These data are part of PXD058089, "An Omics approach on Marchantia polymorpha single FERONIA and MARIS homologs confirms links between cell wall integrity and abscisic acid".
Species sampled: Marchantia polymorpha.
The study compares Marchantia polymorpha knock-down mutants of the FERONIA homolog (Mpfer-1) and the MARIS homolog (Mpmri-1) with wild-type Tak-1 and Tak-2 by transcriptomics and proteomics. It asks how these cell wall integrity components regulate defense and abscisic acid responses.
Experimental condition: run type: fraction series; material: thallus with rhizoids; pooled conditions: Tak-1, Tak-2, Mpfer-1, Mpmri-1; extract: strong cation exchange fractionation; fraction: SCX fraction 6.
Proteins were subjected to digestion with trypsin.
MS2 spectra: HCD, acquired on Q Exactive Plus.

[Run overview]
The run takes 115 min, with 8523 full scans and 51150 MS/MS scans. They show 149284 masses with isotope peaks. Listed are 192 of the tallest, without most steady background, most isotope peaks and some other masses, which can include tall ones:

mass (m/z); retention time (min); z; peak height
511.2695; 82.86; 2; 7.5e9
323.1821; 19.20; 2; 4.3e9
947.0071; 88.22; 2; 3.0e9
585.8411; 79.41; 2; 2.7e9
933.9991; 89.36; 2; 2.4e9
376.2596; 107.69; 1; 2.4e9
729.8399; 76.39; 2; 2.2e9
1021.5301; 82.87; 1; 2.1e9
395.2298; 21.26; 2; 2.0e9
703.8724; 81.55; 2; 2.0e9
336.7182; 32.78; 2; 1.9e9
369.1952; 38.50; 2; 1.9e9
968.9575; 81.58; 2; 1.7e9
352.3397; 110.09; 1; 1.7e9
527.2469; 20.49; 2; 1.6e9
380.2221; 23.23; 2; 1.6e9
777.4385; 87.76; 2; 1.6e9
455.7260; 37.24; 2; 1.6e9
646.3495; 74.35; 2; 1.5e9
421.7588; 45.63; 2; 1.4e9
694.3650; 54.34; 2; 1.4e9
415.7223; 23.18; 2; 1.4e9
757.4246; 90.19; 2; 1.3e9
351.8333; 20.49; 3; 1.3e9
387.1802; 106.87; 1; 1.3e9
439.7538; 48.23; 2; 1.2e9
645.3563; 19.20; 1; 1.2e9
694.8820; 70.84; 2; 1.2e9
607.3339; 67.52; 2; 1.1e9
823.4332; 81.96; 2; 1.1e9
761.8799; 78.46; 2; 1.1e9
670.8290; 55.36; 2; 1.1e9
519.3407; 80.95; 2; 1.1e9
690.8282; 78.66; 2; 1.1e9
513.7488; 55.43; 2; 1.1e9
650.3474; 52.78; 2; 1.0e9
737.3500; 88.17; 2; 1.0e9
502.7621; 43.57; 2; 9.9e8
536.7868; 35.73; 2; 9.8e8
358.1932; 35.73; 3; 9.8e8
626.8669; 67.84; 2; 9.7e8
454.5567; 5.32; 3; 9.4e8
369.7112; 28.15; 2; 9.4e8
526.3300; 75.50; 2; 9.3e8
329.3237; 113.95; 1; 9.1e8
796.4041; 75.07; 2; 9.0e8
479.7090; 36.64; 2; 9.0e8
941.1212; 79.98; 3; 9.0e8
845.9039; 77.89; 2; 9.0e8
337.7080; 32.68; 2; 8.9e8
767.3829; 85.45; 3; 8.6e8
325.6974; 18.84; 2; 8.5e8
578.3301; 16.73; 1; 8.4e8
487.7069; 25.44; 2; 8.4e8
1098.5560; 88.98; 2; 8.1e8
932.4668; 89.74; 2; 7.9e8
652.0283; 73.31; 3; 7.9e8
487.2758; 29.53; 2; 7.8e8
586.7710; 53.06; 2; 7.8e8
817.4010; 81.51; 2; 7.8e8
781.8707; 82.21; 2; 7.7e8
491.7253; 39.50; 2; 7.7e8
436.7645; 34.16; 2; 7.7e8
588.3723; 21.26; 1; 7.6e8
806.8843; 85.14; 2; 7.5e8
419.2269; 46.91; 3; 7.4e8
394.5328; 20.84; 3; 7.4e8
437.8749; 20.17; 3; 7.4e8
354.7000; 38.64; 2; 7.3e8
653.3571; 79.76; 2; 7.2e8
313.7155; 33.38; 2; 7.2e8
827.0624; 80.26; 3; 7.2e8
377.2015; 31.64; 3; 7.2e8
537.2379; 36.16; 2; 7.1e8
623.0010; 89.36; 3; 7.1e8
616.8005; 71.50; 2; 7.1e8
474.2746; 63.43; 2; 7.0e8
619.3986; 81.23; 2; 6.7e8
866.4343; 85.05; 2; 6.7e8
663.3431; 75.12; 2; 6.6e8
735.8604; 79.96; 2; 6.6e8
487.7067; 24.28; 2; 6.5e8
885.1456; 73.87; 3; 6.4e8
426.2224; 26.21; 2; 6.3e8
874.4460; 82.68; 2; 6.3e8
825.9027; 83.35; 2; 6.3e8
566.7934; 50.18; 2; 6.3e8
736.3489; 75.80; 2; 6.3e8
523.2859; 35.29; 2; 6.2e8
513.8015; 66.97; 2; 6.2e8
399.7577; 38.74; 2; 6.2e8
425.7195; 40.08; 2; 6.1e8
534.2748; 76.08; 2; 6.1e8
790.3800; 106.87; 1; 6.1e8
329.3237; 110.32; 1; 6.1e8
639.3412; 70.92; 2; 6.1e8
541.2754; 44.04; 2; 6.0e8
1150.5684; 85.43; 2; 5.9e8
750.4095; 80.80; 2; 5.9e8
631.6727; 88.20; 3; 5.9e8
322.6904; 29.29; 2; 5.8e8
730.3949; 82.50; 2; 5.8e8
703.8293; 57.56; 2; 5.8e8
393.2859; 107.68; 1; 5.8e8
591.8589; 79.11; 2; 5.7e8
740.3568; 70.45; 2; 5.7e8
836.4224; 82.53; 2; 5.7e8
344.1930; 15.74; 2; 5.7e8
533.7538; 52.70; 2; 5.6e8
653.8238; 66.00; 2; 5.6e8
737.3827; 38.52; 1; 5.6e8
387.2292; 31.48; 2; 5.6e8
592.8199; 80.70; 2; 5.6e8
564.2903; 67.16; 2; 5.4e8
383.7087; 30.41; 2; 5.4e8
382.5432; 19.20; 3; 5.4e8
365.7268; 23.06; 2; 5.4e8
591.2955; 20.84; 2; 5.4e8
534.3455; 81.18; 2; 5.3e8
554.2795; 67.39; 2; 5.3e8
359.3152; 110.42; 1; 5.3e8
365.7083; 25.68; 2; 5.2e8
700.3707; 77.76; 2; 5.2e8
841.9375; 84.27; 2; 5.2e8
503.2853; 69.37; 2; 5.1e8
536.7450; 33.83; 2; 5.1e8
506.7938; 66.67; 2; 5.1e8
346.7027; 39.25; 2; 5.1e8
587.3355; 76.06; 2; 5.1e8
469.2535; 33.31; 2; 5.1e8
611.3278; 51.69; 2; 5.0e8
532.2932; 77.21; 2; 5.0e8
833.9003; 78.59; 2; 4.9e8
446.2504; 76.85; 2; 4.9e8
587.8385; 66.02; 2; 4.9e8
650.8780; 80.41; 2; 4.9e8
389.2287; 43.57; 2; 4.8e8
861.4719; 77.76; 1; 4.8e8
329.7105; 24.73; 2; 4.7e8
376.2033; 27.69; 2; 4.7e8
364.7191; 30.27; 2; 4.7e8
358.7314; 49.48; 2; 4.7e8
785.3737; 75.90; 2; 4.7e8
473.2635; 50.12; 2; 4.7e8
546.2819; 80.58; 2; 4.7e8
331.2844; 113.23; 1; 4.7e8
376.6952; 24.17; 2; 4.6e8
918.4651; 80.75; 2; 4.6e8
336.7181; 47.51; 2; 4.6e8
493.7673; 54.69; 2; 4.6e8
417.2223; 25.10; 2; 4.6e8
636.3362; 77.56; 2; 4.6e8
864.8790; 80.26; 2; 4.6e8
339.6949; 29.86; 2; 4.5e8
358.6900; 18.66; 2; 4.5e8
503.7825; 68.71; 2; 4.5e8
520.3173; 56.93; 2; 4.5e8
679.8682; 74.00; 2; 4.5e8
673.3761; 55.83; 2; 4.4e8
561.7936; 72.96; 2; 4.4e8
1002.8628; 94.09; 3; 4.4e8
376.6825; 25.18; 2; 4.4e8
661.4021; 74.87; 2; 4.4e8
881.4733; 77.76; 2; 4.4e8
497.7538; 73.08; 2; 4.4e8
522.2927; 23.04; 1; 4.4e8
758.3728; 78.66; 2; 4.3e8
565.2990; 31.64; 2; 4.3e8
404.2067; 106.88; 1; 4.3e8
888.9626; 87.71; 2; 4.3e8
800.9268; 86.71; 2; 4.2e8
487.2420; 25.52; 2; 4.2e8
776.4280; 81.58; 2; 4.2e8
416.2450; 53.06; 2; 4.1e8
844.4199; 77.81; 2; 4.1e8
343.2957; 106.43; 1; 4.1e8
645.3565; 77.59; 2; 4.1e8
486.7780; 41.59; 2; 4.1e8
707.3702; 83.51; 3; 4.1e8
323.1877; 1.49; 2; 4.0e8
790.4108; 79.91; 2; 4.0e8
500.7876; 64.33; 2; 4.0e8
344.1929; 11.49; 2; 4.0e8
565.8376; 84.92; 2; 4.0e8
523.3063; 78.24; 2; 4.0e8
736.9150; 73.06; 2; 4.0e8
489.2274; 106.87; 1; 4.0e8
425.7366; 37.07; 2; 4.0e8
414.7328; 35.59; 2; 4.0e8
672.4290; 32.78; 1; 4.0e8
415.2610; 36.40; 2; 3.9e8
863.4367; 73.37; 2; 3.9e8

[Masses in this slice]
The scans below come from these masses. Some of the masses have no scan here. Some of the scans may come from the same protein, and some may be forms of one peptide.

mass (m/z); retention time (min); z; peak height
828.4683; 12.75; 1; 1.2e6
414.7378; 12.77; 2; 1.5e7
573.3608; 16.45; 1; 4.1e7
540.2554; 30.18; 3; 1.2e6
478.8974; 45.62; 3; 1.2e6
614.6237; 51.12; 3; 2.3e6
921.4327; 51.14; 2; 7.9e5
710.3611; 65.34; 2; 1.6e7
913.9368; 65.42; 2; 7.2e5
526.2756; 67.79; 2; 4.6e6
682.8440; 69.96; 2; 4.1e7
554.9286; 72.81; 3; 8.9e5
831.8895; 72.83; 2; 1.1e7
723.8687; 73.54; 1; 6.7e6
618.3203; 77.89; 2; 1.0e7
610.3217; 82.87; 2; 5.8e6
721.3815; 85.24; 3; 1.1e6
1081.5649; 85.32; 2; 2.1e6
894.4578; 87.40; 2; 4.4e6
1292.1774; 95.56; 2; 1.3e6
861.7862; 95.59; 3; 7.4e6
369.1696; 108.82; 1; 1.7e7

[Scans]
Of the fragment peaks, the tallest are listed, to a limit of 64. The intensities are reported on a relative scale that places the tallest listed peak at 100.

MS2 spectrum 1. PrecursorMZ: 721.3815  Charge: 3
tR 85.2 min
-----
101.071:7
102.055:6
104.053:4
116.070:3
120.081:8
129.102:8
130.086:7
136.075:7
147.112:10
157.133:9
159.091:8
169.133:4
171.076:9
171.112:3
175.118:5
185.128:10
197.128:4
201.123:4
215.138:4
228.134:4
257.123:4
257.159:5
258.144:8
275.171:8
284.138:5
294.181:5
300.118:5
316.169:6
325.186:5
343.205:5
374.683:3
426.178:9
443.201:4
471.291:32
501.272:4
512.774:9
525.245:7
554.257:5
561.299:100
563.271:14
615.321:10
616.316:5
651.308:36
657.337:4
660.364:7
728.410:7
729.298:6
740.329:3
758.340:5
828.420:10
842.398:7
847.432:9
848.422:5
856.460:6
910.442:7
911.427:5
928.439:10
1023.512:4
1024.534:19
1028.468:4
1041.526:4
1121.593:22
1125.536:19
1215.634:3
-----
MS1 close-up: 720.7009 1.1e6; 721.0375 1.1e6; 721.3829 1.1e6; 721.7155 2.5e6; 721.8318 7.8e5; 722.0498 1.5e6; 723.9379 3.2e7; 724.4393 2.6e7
Possible peptides:
* QQWVSELGLPPVGNADPVQK 99%
Source protein: GIY-YIG domain-containing protein (AXG93_4295s1590, A0A176WC33)
Assigned peaks:
a(1): 101.071
imm(E): 102.055
y(1)-H2O: 129.102
y(1)-NH3: 130.086
y(1): 147.112
imm(W): 159.091
int PV-CO: 169.133
int LG: 171.112
int PV: 197.128
int VQ: 228.134
b(2): 257.123
y(2)-H2O: 257.159
y(2)-NH3: 258.144
y(2): 275.171
int PPV: 294.181
int PVQ: 325.186
b(3)-NH3: 426.178
b(3): 443.201
y(4): 471.291
y(10)²⁺: 512.774
b(4)-NH3: 525.245
int PVGNAD: 554.257
y(11)²⁺: 561.299
b(6)-H2O: 740.329
b(6): 758.340
y(8): 828.420
b(8)-H2O: 910.442
b(8)-NH3: 911.427
b(8): 928.439
b(9)-H2O: 1023.512
y(10): 1024.534
b(9): 1041.526
y(11): 1121.593

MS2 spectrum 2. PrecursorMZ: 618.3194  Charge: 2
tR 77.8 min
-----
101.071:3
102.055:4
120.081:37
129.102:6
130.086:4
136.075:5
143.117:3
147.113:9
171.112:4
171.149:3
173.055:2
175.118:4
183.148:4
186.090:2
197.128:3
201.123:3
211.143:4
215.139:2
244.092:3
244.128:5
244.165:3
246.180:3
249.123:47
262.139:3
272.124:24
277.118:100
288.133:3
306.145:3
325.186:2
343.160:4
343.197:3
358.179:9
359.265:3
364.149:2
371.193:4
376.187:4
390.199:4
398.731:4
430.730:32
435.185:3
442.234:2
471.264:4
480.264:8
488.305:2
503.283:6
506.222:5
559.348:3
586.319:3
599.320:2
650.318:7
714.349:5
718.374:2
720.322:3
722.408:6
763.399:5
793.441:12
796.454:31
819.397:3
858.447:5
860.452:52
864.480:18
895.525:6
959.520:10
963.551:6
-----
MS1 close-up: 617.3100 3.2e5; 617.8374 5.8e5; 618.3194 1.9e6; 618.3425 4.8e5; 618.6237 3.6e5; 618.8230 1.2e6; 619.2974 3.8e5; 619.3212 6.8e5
Possible peptides:
* FEVPLM[Oxidation]IQDK 99%
Source protein: Plastocyanin-like domain-containing protein (AXG93_2506s1070, A0A176VXY4)
Assigned peaks:
imm(Q): 101.071
imm(E): 102.055
imm(F): 120.081
y(1)-H2O: 129.102
y(1)-NH3: 130.086
y(1): 147.113
int PL-CO: 183.148
int VP: 197.128
int PL: 211.143
int QD: 244.092
y(2)-H2O: 244.128
a(2): 249.123
y(2): 262.139
b(2): 277.118
b(3)-H2O: 358.179
b(3): 376.187
y(3): 390.199
y(7)-CH4SO²⁺: 398.731
y(7)²⁺: 430.730
y(8)-H2O²⁺: 471.264
y(8)²⁺: 480.264
y(4): 503.283
b(5): 586.319
int PLM[Oxidation]IQ: 599.320
y(5): 650.318
int PLM[Oxidation]IQD: 714.349
y(6): 763.399
y(7)-CH4SO: 796.454
y(7): 860.452
y(8)-CH4SO: 895.525
y(8): 959.520

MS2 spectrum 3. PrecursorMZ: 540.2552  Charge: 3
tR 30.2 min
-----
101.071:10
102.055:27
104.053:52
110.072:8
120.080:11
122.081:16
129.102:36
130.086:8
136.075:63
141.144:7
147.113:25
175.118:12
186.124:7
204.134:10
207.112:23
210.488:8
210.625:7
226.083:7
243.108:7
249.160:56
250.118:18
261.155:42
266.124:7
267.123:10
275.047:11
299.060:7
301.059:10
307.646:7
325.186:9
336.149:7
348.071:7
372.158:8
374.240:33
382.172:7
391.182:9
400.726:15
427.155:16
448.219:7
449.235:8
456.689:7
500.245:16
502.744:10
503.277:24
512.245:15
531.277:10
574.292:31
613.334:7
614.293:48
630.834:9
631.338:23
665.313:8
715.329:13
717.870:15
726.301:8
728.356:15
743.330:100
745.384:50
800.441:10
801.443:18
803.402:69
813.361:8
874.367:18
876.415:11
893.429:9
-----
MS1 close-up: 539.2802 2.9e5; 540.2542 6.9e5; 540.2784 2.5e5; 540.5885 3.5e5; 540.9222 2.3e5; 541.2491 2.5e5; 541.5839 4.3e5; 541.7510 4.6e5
Possible peptides:
* VREDNEMNQEIGGK 99%
Source protein: Patatin (Mp_4g20660, A0AAF6BC18)
Assigned peaks:
imm(Q): 101.071
imm(E): 102.055
imm(M): 104.053
b(2)-NH3²⁺: 120.080
y(1)-H2O: 129.102
y(1)-NH3: 130.086
y(1): 147.113
y(2)-H2O: 186.124
y(2): 204.134
int NQ: 243.108
y(3): 261.155
b(5)²⁺: 307.646
y(4): 374.240
b(4): 500.245
y(5): 503.277
y(6)-H2O: 613.334
b(5): 614.293
y(6): 631.338
b(6)-NH3: 726.301
y(7)-NH3: 728.356
b(6): 743.330
y(7): 745.384
b(7): 874.367
y(8): 876.415

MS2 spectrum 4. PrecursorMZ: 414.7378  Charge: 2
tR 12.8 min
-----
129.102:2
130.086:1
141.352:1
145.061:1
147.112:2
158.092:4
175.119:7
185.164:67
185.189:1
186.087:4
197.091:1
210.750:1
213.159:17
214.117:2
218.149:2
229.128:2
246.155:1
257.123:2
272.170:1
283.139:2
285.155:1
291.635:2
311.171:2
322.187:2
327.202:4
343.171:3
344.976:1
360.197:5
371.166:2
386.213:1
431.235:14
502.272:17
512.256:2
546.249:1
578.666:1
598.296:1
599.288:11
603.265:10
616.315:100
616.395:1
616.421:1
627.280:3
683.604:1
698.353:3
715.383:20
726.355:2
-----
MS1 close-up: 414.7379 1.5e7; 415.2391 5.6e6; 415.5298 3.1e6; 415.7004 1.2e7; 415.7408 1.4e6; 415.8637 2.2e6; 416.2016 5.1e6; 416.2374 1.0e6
Possible peptides:
* IVNAANAR 99%
Source protein: Plastocyanin-like domain-containing protein (AXG93_2506s1070, A0A176VXY4)
Assigned peaks:
y(1)-NH3: 158.092
y(1): 175.119
a(2): 185.164
int NA: 186.087
b(2): 213.159
int VN: 214.117
y(2)-NH3: 229.128
y(2): 246.155
int NAA: 257.123
int VNA: 285.155
b(3): 327.202
y(3)-NH3: 343.171
y(3): 360.197
int NAAN: 371.166
y(4): 431.235
y(5): 502.272
y(6)-NH3: 599.288
y(6): 616.315
y(7)-NH3: 698.353
y(7): 715.383

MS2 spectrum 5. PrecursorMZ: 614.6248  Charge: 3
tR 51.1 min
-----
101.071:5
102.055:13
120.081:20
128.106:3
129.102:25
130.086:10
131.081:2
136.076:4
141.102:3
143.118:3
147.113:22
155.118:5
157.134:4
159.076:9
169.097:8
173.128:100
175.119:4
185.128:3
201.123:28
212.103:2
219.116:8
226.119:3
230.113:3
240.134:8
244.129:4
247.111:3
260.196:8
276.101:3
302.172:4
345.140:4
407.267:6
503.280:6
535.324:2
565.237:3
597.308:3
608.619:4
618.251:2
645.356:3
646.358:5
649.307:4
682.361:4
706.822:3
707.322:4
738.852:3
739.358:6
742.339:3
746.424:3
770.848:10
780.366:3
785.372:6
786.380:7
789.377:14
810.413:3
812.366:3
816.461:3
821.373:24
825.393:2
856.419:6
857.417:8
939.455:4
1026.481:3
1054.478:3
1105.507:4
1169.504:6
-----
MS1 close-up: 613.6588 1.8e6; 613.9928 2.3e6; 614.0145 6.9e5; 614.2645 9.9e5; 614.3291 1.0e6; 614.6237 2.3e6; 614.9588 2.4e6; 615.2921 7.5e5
Possible peptides:
* SLTGADKDDEQM[Oxidation]QFLK 99%
Source protein: Protein kinase domain-containing protein (AXG93_1629s1070, A0A176WDN2)
Assigned peaks:
imm(Q): 101.071
imm(E): 102.055
imm(F): 120.081
y(1)-H2O: 129.102
y(1)-NH3: 130.086
int TG-CO: 131.081
y(1): 147.113
int TG: 159.076
a(2): 173.128
b(2): 201.123
int TGA-H2O: 212.103
int TGA: 230.113
int DK: 244.129
y(2): 260.196
int QM[Oxidation]: 276.101
b(3): 302.172
int TGAD: 345.140
y(3): 407.267
y(4): 535.324
precursor-H2O³⁺: 608.619
y(10)²⁺: 649.307
y(5): 682.361
y(11)²⁺: 706.822
y(11)²⁺ M+1: 707.322
y(13)-CH4SO²⁺: 738.852
y(12)²⁺: 742.339
y(13)²⁺: 770.848
y(14)-CH4SO²⁺: 789.377
y(6): 810.413
y(14)-H2O²⁺: 812.366
y(14)²⁺: 821.373
y(7): 939.455
y(8): 1054.478
y(9)-CH4SO: 1105.507
y(9): 1169.504

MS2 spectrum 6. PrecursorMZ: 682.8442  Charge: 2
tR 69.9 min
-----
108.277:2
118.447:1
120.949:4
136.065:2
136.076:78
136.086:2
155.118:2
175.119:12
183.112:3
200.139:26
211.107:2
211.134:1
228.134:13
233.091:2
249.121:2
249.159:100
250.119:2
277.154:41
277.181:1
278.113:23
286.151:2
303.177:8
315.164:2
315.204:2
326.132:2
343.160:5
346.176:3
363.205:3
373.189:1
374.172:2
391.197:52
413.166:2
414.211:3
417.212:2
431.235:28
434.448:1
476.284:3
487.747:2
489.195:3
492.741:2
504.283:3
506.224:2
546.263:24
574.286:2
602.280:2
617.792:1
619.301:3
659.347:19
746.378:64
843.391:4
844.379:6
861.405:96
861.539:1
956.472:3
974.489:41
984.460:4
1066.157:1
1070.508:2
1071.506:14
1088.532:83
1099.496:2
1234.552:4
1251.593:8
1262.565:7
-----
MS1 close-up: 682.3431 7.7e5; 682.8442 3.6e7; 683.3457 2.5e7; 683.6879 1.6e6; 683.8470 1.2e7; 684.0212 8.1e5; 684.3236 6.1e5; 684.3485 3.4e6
Possible peptides:
* LYNLDSLDQQR 99%
Source protein: GIY-YIG domain-containing protein (AXG93_4295s1590, A0A176WC33)
Assigned peaks:
imm(Y): 136.076
y(1): 175.119
int NL-CO: 200.139
int NL: 228.134
a(2): 249.159
int YN-CO: 250.119
b(2): 277.154
int YN: 278.113
y(2)-NH3: 286.151
y(2): 303.177
int NLD: 343.160
a(3): 363.205
b(3)-H2O: 373.189
b(3)-NH3: 374.172
b(3): 391.197
y(3)-NH3: 414.211
y(3): 431.235
a(4): 476.284
y(8)²⁺: 487.747
b(4): 504.283
int YNLD: 506.224
y(4): 546.263
b(5)-NH3: 602.280
y(10)-NH3²⁺: 617.792
b(5): 619.301
y(5): 659.347
y(6): 746.378
y(7)-H2O: 843.391
y(7)-NH3: 844.379
y(7): 861.405
y(8)-H2O: 956.472
y(8): 974.489
y(9)-NH3: 1071.506
y(9): 1088.532
y(10): 1251.593

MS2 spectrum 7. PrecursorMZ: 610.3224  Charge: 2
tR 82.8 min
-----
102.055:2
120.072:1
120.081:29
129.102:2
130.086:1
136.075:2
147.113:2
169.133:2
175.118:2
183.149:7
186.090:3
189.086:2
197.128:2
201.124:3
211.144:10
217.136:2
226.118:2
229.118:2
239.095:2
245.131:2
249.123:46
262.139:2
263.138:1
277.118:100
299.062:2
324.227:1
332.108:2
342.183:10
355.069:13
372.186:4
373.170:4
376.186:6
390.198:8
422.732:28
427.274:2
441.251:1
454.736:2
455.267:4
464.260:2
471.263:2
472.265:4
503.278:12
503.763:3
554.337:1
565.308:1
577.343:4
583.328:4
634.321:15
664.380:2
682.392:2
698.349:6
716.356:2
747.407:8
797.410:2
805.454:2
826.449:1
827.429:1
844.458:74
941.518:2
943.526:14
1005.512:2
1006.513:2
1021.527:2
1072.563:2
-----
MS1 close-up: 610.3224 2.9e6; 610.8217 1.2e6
Relative to scan 2, this peptide measures about 15.99 Da lighter. The peaks in common include scan 2's b(2), b(3), y(1), y(2), y(3) and y(4). Moved by the same mass, divided by the ion's charge: that scan's y(5) to 634.321, y(6) to 747.407, y(7) to 844.458, y(7)²⁺ to 422.732, y(8) to 943.526.
Possible peptides:
* FEVPLMIQDK 99%
Source protein: Plastocyanin-like domain-containing protein (AXG93_2506s1070, A0A176VXY4)
Assigned peaks:
imm(E): 102.055
imm(F): 120.081
y(1)-H2O: 129.102
y(1)-NH3: 130.086
y(1): 147.113
int VP-CO: 169.133
int PL-CO: 183.149
int VP: 197.128
int EV-CO: 201.124
int PL: 211.144
int LM-CO: 217.136
int EV: 229.118
int LM: 245.131
a(2): 249.123
y(2): 262.139
b(2): 277.118
int PLM: 342.183
y(3)-H2O: 372.186
y(3)-NH3: 373.170
b(3): 376.186
y(3): 390.198
y(7)²⁺: 422.732
int VPLM: 441.251
int PLMI: 455.267
y(8)²⁺: 472.265
y(4): 503.278
int PLMIQ: 583.328
y(5): 634.321
int PLMIQD: 698.349
y(6): 747.407
y(7)-H2O: 826.449
y(7)-NH3: 827.429
y(7): 844.458
y(8): 943.526
y(9): 1072.563

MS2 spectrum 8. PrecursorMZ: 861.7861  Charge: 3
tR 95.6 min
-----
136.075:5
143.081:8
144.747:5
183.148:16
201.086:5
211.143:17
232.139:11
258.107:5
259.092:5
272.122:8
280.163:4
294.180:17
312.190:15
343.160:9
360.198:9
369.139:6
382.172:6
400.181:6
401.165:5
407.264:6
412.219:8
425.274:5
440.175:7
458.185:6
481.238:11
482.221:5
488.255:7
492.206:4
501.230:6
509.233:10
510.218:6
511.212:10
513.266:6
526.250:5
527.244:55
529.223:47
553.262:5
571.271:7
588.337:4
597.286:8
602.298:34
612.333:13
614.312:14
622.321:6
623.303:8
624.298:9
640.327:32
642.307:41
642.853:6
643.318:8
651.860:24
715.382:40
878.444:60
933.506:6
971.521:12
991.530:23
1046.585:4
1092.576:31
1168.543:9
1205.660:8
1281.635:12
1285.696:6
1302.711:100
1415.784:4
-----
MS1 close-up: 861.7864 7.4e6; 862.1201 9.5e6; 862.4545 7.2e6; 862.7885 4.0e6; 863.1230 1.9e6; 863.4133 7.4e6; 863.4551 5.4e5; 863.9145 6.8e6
Possible peptides:
* AAEEGAIPSLNDIPLTLYINQQGR 99%
Source protein: GIY-YIG domain-containing protein (AXG93_4295s1590, A0A176WC33)
Assigned peaks:
imm(Y): 136.075
b(2): 143.081
int IP-CO: 183.148
int AE: 201.086
int IP: 211.143
y(2): 232.139
int EGA: 258.107
int EE: 259.092
b(3): 272.122
int PLT-H2O: 294.180
int PLT: 312.190
int LND: 343.160
y(3): 360.198
b(4): 401.165
int PSLN: 412.219
int IPLT: 425.274
b(5)-H2O: 440.175
b(5): 458.185
y(4): 488.255
a(6): 501.230
b(6)-H2O: 511.212
int PSLND: 527.244
b(6): 529.223
int PLTLY: 588.337
y(5): 602.298
a(7): 614.312
b(7)-H2O: 624.298
int PSLNDI: 640.327
b(7): 642.307
y(11)-H2O²⁺: 642.853
y(11)²⁺: 651.860
y(6): 715.382
y(7): 878.444
y(17)²⁺: 971.521
y(8): 991.530
y(9): 1092.576
b(12): 1168.543
y(10): 1205.660
b(13): 1281.635
y(11)-NH3: 1285.696
y(11): 1302.711
y(12): 1415.784

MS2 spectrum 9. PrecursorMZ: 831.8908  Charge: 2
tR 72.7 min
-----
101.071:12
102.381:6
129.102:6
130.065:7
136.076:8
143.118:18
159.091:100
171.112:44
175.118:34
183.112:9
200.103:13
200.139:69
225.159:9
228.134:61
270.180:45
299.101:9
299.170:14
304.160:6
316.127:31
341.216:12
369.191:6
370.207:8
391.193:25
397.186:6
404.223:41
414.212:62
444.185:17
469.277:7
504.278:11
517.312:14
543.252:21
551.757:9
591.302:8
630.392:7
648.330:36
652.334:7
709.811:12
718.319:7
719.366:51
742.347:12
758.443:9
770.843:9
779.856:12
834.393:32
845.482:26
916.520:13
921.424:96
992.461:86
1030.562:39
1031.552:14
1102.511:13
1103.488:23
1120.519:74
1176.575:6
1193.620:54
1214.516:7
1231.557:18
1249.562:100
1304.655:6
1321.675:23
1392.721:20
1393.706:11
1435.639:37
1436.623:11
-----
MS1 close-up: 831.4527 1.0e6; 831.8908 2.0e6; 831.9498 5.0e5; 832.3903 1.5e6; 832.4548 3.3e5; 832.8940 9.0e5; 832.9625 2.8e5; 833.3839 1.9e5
Possible peptides:
* NLWEQASDAGSISER 99%
Source protein: GIY-YIG domain-containing protein (AXG93_4295s1590, A0A176WC33)
Assigned peaks:
imm(Q): 101.071
imm(W): 159.091
y(1): 175.118
int QA: 200.103
a(2): 200.139
b(2): 228.134
y(2): 304.160
int WE: 316.127
y(3): 391.193
b(3)-NH3: 397.186
b(3): 414.212
int WEQ: 444.185
y(4): 504.278
b(4): 543.252
y(11)-H2O²⁺: 551.757
y(5): 591.302
y(6): 648.330
y(13)-NH3²⁺: 709.811
y(13)²⁺: 718.319
y(7): 719.366
b(6): 742.347
y(8): 834.393
y(9): 921.424
y(10): 992.461
y(11)-H2O: 1102.511
y(11)-NH3: 1103.488
y(11): 1120.519
y(12)-H2O: 1231.557
y(12): 1249.562
y(13): 1435.639

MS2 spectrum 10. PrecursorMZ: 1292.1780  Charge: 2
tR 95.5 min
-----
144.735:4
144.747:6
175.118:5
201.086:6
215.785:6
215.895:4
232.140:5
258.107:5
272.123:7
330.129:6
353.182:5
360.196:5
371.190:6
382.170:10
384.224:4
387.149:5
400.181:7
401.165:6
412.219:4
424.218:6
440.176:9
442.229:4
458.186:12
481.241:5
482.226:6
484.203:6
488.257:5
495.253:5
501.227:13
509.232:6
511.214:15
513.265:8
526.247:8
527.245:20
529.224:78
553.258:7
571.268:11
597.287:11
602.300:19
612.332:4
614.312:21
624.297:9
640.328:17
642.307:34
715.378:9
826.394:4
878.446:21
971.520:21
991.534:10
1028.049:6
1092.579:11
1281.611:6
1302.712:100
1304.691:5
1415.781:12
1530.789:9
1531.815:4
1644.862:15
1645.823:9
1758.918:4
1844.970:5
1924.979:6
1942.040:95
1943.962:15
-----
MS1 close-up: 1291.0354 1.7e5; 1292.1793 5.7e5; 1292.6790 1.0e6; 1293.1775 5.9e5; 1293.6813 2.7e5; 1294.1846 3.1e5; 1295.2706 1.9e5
The same neutral mass as scan 8, at another charge and at about the same time. Recurring here: scan 8's y(5), y(6), y(7), y(8), y(9), y(11), y(12) and y(17)²⁺.
Possible peptides:
* AAEEGAIPSLNDIPLTLYINQQGR 99%
Source protein: GIY-YIG domain-containing protein (AXG93_4295s1590, A0A176WC33)
Assigned peaks:
y(1): 175.118
int AE: 201.086
y(2): 232.140
int EGA: 258.107
b(3): 272.123
int AEE: 330.129
y(3): 360.196
int EGAI: 371.190
int AEEG: 387.149
b(4): 401.165
int PSLN: 412.219
b(5)-H2O: 440.176
b(5): 458.186
y(4): 488.257
a(6): 501.227
b(6)-H2O: 511.214
int PSLND: 527.245
b(6): 529.224
y(5): 602.300
a(7): 614.312
b(7)-H2O: 624.297
int PSLNDI: 640.328
b(7): 642.307
y(6): 715.378
b(9): 826.394
y(7): 878.446
y(17)²⁺: 971.520
y(8): 991.534
y(18)²⁺: 1028.049
y(9): 1092.579
b(13): 1281.611
y(11): 1302.712
y(12): 1415.781
y(14): 1644.862
y(16): 1844.970
y(17)-NH3: 1924.979
y(17): 1942.040

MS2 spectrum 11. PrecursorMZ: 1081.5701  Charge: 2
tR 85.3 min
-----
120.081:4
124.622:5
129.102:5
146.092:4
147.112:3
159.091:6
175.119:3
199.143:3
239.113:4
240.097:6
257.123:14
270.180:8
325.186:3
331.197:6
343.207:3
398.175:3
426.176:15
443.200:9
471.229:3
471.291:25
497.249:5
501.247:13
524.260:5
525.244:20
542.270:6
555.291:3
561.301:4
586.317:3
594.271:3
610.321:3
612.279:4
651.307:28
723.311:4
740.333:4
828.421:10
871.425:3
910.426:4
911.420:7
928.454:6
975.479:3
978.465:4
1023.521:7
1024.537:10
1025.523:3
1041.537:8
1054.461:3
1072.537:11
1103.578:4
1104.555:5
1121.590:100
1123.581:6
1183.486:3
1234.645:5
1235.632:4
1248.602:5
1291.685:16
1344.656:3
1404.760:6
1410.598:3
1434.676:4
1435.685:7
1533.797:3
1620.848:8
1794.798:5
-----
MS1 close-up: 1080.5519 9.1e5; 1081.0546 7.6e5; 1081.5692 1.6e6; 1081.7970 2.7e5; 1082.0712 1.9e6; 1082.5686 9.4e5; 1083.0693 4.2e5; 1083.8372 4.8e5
The same neutral mass as scan 1, in a different charge state and at about the same time. Shared peaks include scan 1's b(8), b(9), y(1), y(4), y(8), y(10), y(11) and y(11)²⁺.
Possible peptides:
* QQWVSELGLPPVGNADPVQK 99%
Source protein: GIY-YIG domain-containing protein (AXG93_4295s1590, A0A176WC33)
Assigned peaks:
y(1)-H2O: 129.102
y(1): 147.112
imm(W): 159.091
b(2)-H2O: 239.113
b(2)-NH3: 240.097
b(2): 257.123
int PVQ: 325.186
b(3)-NH3: 426.176
b(3): 443.200
y(4): 471.291
int QWVS: 501.247
b(4)-H2O: 524.260
b(4)-NH3: 525.244
b(4): 542.270
y(11)²⁺: 561.301
y(5): 586.317
b(5)-NH3: 612.279
b(6)-H2O: 740.333
y(8): 828.421
b(7): 871.425
b(8)-H2O: 910.426
b(8)-NH3: 911.420
b(8): 928.454
b(9)-H2O: 1023.521
y(10): 1024.537
b(9): 1041.537
y(11)-H2O: 1103.578
y(11)-NH3: 1104.555
y(11): 1121.590
b(11): 1235.632
y(13): 1291.685
y(14): 1404.760
y(15): 1533.797
y(16): 1620.848

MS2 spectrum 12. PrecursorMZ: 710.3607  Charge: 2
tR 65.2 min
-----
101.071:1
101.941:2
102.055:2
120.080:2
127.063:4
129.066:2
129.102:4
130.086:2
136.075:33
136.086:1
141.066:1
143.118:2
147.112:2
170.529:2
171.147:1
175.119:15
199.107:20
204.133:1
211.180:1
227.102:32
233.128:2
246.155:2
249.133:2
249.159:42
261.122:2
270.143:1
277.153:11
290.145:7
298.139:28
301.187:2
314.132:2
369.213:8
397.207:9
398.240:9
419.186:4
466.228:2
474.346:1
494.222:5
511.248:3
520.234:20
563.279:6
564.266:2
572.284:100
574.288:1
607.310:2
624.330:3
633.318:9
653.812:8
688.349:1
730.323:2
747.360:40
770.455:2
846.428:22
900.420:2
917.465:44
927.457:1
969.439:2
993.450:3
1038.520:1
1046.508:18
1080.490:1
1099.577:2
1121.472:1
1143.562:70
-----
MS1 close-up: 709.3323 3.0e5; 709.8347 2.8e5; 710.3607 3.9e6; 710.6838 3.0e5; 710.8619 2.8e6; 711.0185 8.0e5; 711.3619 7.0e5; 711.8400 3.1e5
Possible peptides:
* IYPEAVNITEDR 99%
Source protein: GIY-YIG domain-containing protein (AXG93_4295s1590, A0A176WC33)
Assigned peaks:
imm(E): 102.055
imm(Y): 136.075
y(1): 175.119
int PE-CO: 199.107
int PE: 227.102
int YP-CO: 233.128
a(2): 249.159
int YP: 261.122
b(2): 277.153
y(2): 290.145
int PEA: 298.139
int PEAV: 397.207
int AVNI: 398.240
y(3): 419.186
int PEAVN: 511.248
y(4): 520.234
y(10)-H2O²⁺: 563.279
y(10)²⁺: 572.284
b(5): 574.288
int PEAVNI: 624.330
y(5): 633.318
y(11)²⁺: 653.812
y(6): 747.360
y(7): 846.428
y(8): 917.465
y(9): 1046.508
y(10): 1143.562

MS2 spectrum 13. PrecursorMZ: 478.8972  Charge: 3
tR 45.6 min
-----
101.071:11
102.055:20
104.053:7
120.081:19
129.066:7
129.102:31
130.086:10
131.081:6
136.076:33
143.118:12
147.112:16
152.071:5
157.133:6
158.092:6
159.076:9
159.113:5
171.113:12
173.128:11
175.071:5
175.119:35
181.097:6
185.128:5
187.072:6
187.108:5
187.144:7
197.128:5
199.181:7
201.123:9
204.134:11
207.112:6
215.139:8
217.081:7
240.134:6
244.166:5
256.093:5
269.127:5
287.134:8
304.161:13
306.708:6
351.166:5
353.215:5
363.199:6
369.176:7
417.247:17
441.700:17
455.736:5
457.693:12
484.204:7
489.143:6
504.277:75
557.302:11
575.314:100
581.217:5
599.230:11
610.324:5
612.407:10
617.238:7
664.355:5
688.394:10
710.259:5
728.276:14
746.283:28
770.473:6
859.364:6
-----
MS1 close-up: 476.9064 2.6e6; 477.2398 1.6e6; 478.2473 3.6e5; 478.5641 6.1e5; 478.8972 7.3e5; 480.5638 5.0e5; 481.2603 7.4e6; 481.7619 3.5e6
Possible peptides:
* EKEDDEIASLER as its M+1 isotope 99%
Source protein: Patatin (Mp_4g20660, A0AAF6BC18)
Assigned peaks:
a(1): 102.055
int AS-CO: 131.081
int IA-CO: 157.133
y(1)-NH3: 158.092
int AS: 159.076
int SL-CO: 173.128
y(1): 175.119
int IA: 185.128
int SL: 201.123
b(2)-H2O: 240.134
y(2)-NH3: 287.134
y(2): 304.161
b(3)-H2O: 369.176
y(3): 417.247
b(4)-H2O: 484.204
int EDDE: 489.143
y(4): 504.277
y(5)-H2O: 557.302
y(5): 575.314
b(5)-H2O: 599.230
b(5): 617.238
y(6): 688.394
b(6)-H2O: 728.276
b(6): 746.283
b(7): 859.364

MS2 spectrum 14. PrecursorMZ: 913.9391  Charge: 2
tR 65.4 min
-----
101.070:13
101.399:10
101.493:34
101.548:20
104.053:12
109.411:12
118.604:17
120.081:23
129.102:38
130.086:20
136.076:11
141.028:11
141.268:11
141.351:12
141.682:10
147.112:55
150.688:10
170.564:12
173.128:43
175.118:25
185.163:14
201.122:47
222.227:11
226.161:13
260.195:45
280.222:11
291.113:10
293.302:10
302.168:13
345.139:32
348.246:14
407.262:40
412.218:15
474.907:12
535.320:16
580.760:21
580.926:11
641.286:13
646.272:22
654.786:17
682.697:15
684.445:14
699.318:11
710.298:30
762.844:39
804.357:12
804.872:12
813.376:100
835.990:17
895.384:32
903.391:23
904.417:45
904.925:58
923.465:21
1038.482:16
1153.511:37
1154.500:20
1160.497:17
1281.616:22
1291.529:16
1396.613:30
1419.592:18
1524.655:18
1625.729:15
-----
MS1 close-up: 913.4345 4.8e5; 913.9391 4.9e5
Possible peptides:
* SLTGADKDDEQMQFLK as its M+1 isotope 99%
Source protein: Protein kinase domain-containing protein (AXG93_1629s1070, A0A176WDN2)
Assigned peaks:
imm(Q): 101.070
imm(M): 104.053
imm(F): 120.081
y(1)-H2O: 129.102
y(1)-NH3: 130.086
y(1): 147.112
a(2): 173.128
b(2): 201.122
y(2): 260.195
b(3): 302.168
int TGAD: 345.139
y(3): 407.262
b(5)-H2O: 412.218
y(4): 535.320
b(11)²⁺: 580.760
b(12)²⁺: 646.272
b(13)²⁺: 710.298
y(13)²⁺: 762.844
y(14)-H2O²⁺: 804.357
y(14)-NH3²⁺: 804.872
y(14)²⁺: 813.376
b(9): 903.391
precursor-H2O²⁺: 904.417
precursor-NH3²⁺: 904.925
y(7): 923.465
y(8): 1038.482
y(9): 1153.511
b(11): 1160.497
y(10): 1281.616
b(12): 1291.529
y(11): 1396.613
b(13): 1419.592
y(14): 1625.729

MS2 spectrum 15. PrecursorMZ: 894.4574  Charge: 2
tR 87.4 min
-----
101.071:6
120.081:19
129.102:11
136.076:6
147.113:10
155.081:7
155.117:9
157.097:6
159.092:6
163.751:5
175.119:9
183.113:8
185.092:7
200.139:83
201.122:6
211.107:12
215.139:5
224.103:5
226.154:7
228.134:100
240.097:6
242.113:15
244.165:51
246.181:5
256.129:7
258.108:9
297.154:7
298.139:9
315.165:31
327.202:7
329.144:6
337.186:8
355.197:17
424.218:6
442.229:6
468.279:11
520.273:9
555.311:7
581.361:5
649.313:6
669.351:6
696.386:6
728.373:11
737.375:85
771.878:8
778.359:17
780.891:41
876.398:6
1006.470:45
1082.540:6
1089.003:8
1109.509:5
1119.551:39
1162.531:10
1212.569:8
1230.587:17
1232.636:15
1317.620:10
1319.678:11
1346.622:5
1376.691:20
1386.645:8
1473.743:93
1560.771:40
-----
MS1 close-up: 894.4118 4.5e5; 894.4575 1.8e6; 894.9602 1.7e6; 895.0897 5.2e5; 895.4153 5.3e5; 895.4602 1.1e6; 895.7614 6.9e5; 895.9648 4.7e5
Possible peptides:
* NISPGSLLLDEEFEPK 99%
Source protein: Protein kinase domain-containing protein (AXG93_1629s1070, A0A176WDN2)
Assigned peaks:
imm(F): 120.081
y(1)-H2O: 129.102
y(1): 147.113
int PG: 155.081
int SP-CO: 157.097
int IS-H2O: 183.113
int SP: 185.092
a(2): 200.139
int IS: 201.122
b(2)-NH3: 211.107
int SPG-H2O: 224.103
y(2)-H2O: 226.154
b(2): 228.134
int SPG: 242.113
y(2): 244.165
b(3)-H2O: 297.154
b(3)-NH3: 298.139
b(3): 315.165
int SPGS: 329.144
y(3)-H2O: 355.197
int PGSLL: 468.279
y(4): 520.273
int PGSLLL: 581.361
y(5): 649.313
b(7): 669.351
y(13)-H2O²⁺: 728.373
y(13)²⁺: 737.375
y(14)-H2O²⁺: 771.878
y(6): 778.359
y(14)²⁺: 780.891
y(8): 1006.470
y(9): 1119.551
y(10): 1232.636
y(11): 1319.678
y(12): 1376.691
y(13): 1473.743
y(14): 1560.771

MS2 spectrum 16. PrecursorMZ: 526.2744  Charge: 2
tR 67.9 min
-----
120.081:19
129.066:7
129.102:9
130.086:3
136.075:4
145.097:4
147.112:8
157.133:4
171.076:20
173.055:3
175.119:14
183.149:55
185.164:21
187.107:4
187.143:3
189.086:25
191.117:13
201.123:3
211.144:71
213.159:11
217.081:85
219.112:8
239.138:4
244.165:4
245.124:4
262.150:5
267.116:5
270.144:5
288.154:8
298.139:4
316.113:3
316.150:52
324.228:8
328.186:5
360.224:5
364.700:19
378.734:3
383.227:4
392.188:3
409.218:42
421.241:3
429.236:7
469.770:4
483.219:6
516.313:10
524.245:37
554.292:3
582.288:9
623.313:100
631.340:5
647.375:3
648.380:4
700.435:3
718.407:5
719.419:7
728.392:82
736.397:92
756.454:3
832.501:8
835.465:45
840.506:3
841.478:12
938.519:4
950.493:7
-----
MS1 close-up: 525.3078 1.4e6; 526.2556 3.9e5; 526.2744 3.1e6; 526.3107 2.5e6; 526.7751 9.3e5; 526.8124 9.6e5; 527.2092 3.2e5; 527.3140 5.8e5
Possible peptides:
* TDVIVDFSR 99%
Source protein: Plastocyanin-like domain-containing protein (AXG93_2506s1070, A0A176VXY4)
Assigned peaks:
imm(F): 120.081
y(1): 175.119
int VI-CO: 185.164
a(2): 189.086
int VI: 213.159
b(2): 217.081
y(2)-NH3: 245.124
y(2): 262.150
a(3): 288.154
b(3)-H2O: 298.139
b(3): 316.150
int DVI: 328.186
y(3)-NH3: 392.188
y(3): 409.218
b(4): 429.236
y(4): 524.245
y(5): 623.313
y(6): 736.397
y(7): 835.465
y(8): 950.493
Further peaks fit a co-eluting peptide: LPIPDGVNVK, 2+, precursor 526.31. Ions: y(1) 147.112, b(2) 211.144, b(3) 324.228, y(3) 360.224, y(5) 516.313, y(6) 631.340, y(7) 728.392, y(8) 841.478

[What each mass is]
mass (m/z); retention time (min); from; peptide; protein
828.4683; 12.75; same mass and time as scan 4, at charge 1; IVNAANAR; Plastocyanin-like domain-containing protein (A0A176VXY4)
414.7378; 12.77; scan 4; IVNAANAR; Plastocyanin-like domain-containing protein (A0A176VXY4)
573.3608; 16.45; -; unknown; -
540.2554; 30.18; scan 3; VREDNEMNQEIGGK; Patatin (A0AAF6BC18)
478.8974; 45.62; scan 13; EKEDDEIASLER as its M+1 isotope; Patatin (A0AAF6BC18)
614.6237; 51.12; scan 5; SLTGADKDDEQM[Oxidation]QFLK; Protein kinase domain-containing protein (A0A176WDN2)
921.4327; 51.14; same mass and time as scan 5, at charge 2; SLTGADKDDEQM[Oxidation]QFLK; Protein kinase domain-containing protein (A0A176WDN2)
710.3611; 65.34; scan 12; IYPEAVNITEDR; GIY-YIG domain-containing protein (A0A176WC33)
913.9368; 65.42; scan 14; SLTGADKDDEQMQFLK as its M+1 isotope; Protein kinase domain-containing protein (A0A176WDN2)
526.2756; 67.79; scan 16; TDVIVDFSR; Plastocyanin-like domain-containing protein (A0A176VXY4)
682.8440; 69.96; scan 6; LYNLDSLDQQR; GIY-YIG domain-containing protein (A0A176WC33)
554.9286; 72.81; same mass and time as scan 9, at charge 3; NLWEQASDAGSISER; GIY-YIG domain-containing protein (A0A176WC33)
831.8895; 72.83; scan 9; NLWEQASDAGSISER; GIY-YIG domain-containing protein (A0A176WC33)
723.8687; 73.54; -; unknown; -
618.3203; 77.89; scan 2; FEVPLM[Oxidation]IQDK; Plastocyanin-like domain-containing protein (A0A176VXY4)
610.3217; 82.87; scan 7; FEVPLMIQDK; Plastocyanin-like domain-containing protein (A0A176VXY4)
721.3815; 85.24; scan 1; QQWVSELGLPPVGNADPVQK; GIY-YIG domain-containing protein (A0A176WC33)
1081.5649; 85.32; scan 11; QQWVSELGLPPVGNADPVQK; GIY-YIG domain-containing protein (A0A176WC33)
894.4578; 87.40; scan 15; NISPGSLLLDEEFEPK; Protein kinase domain-containing protein (A0A176WDN2)
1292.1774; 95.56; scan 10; AAEEGAIPSLNDIPLTLYINQQGR; GIY-YIG domain-containing protein (A0A176WC33)
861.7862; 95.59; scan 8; AAEEGAIPSLNDIPLTLYINQQGR; GIY-YIG domain-containing protein (A0A176WC33)
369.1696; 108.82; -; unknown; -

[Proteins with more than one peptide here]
- Scans 1, 6, 8, 9, 10, 11 and 12: 5 peptides of GIY-YIG domain-containing protein (AXG93_4295s1590, A0A176WC33). These scans cover residues 81-104, 156-166, 172-206 and 322-333 of its 418 residues.
- Scans 2, 4, 7 and 16: 3 peptides of Plastocyanin-like domain-containing protein (AXG93_2506s1070, A0A176VXY4). These scans cover residues 241-250, 303-310 and 350-358 of its 591 residues.
- Scans 3 and 13: 2 peptides of Patatin (Mp_4g20660, A0AAF6BC18). These scans cover residues 160-173 and 189-200 of its 467 residues.
- Scans 5, 14 and 15: 2 peptides of Protein kinase domain-containing protein (AXG93_1629s1070, A0A176WDN2). These scans cover residues 608-623 and 718-733 of its 791 residues.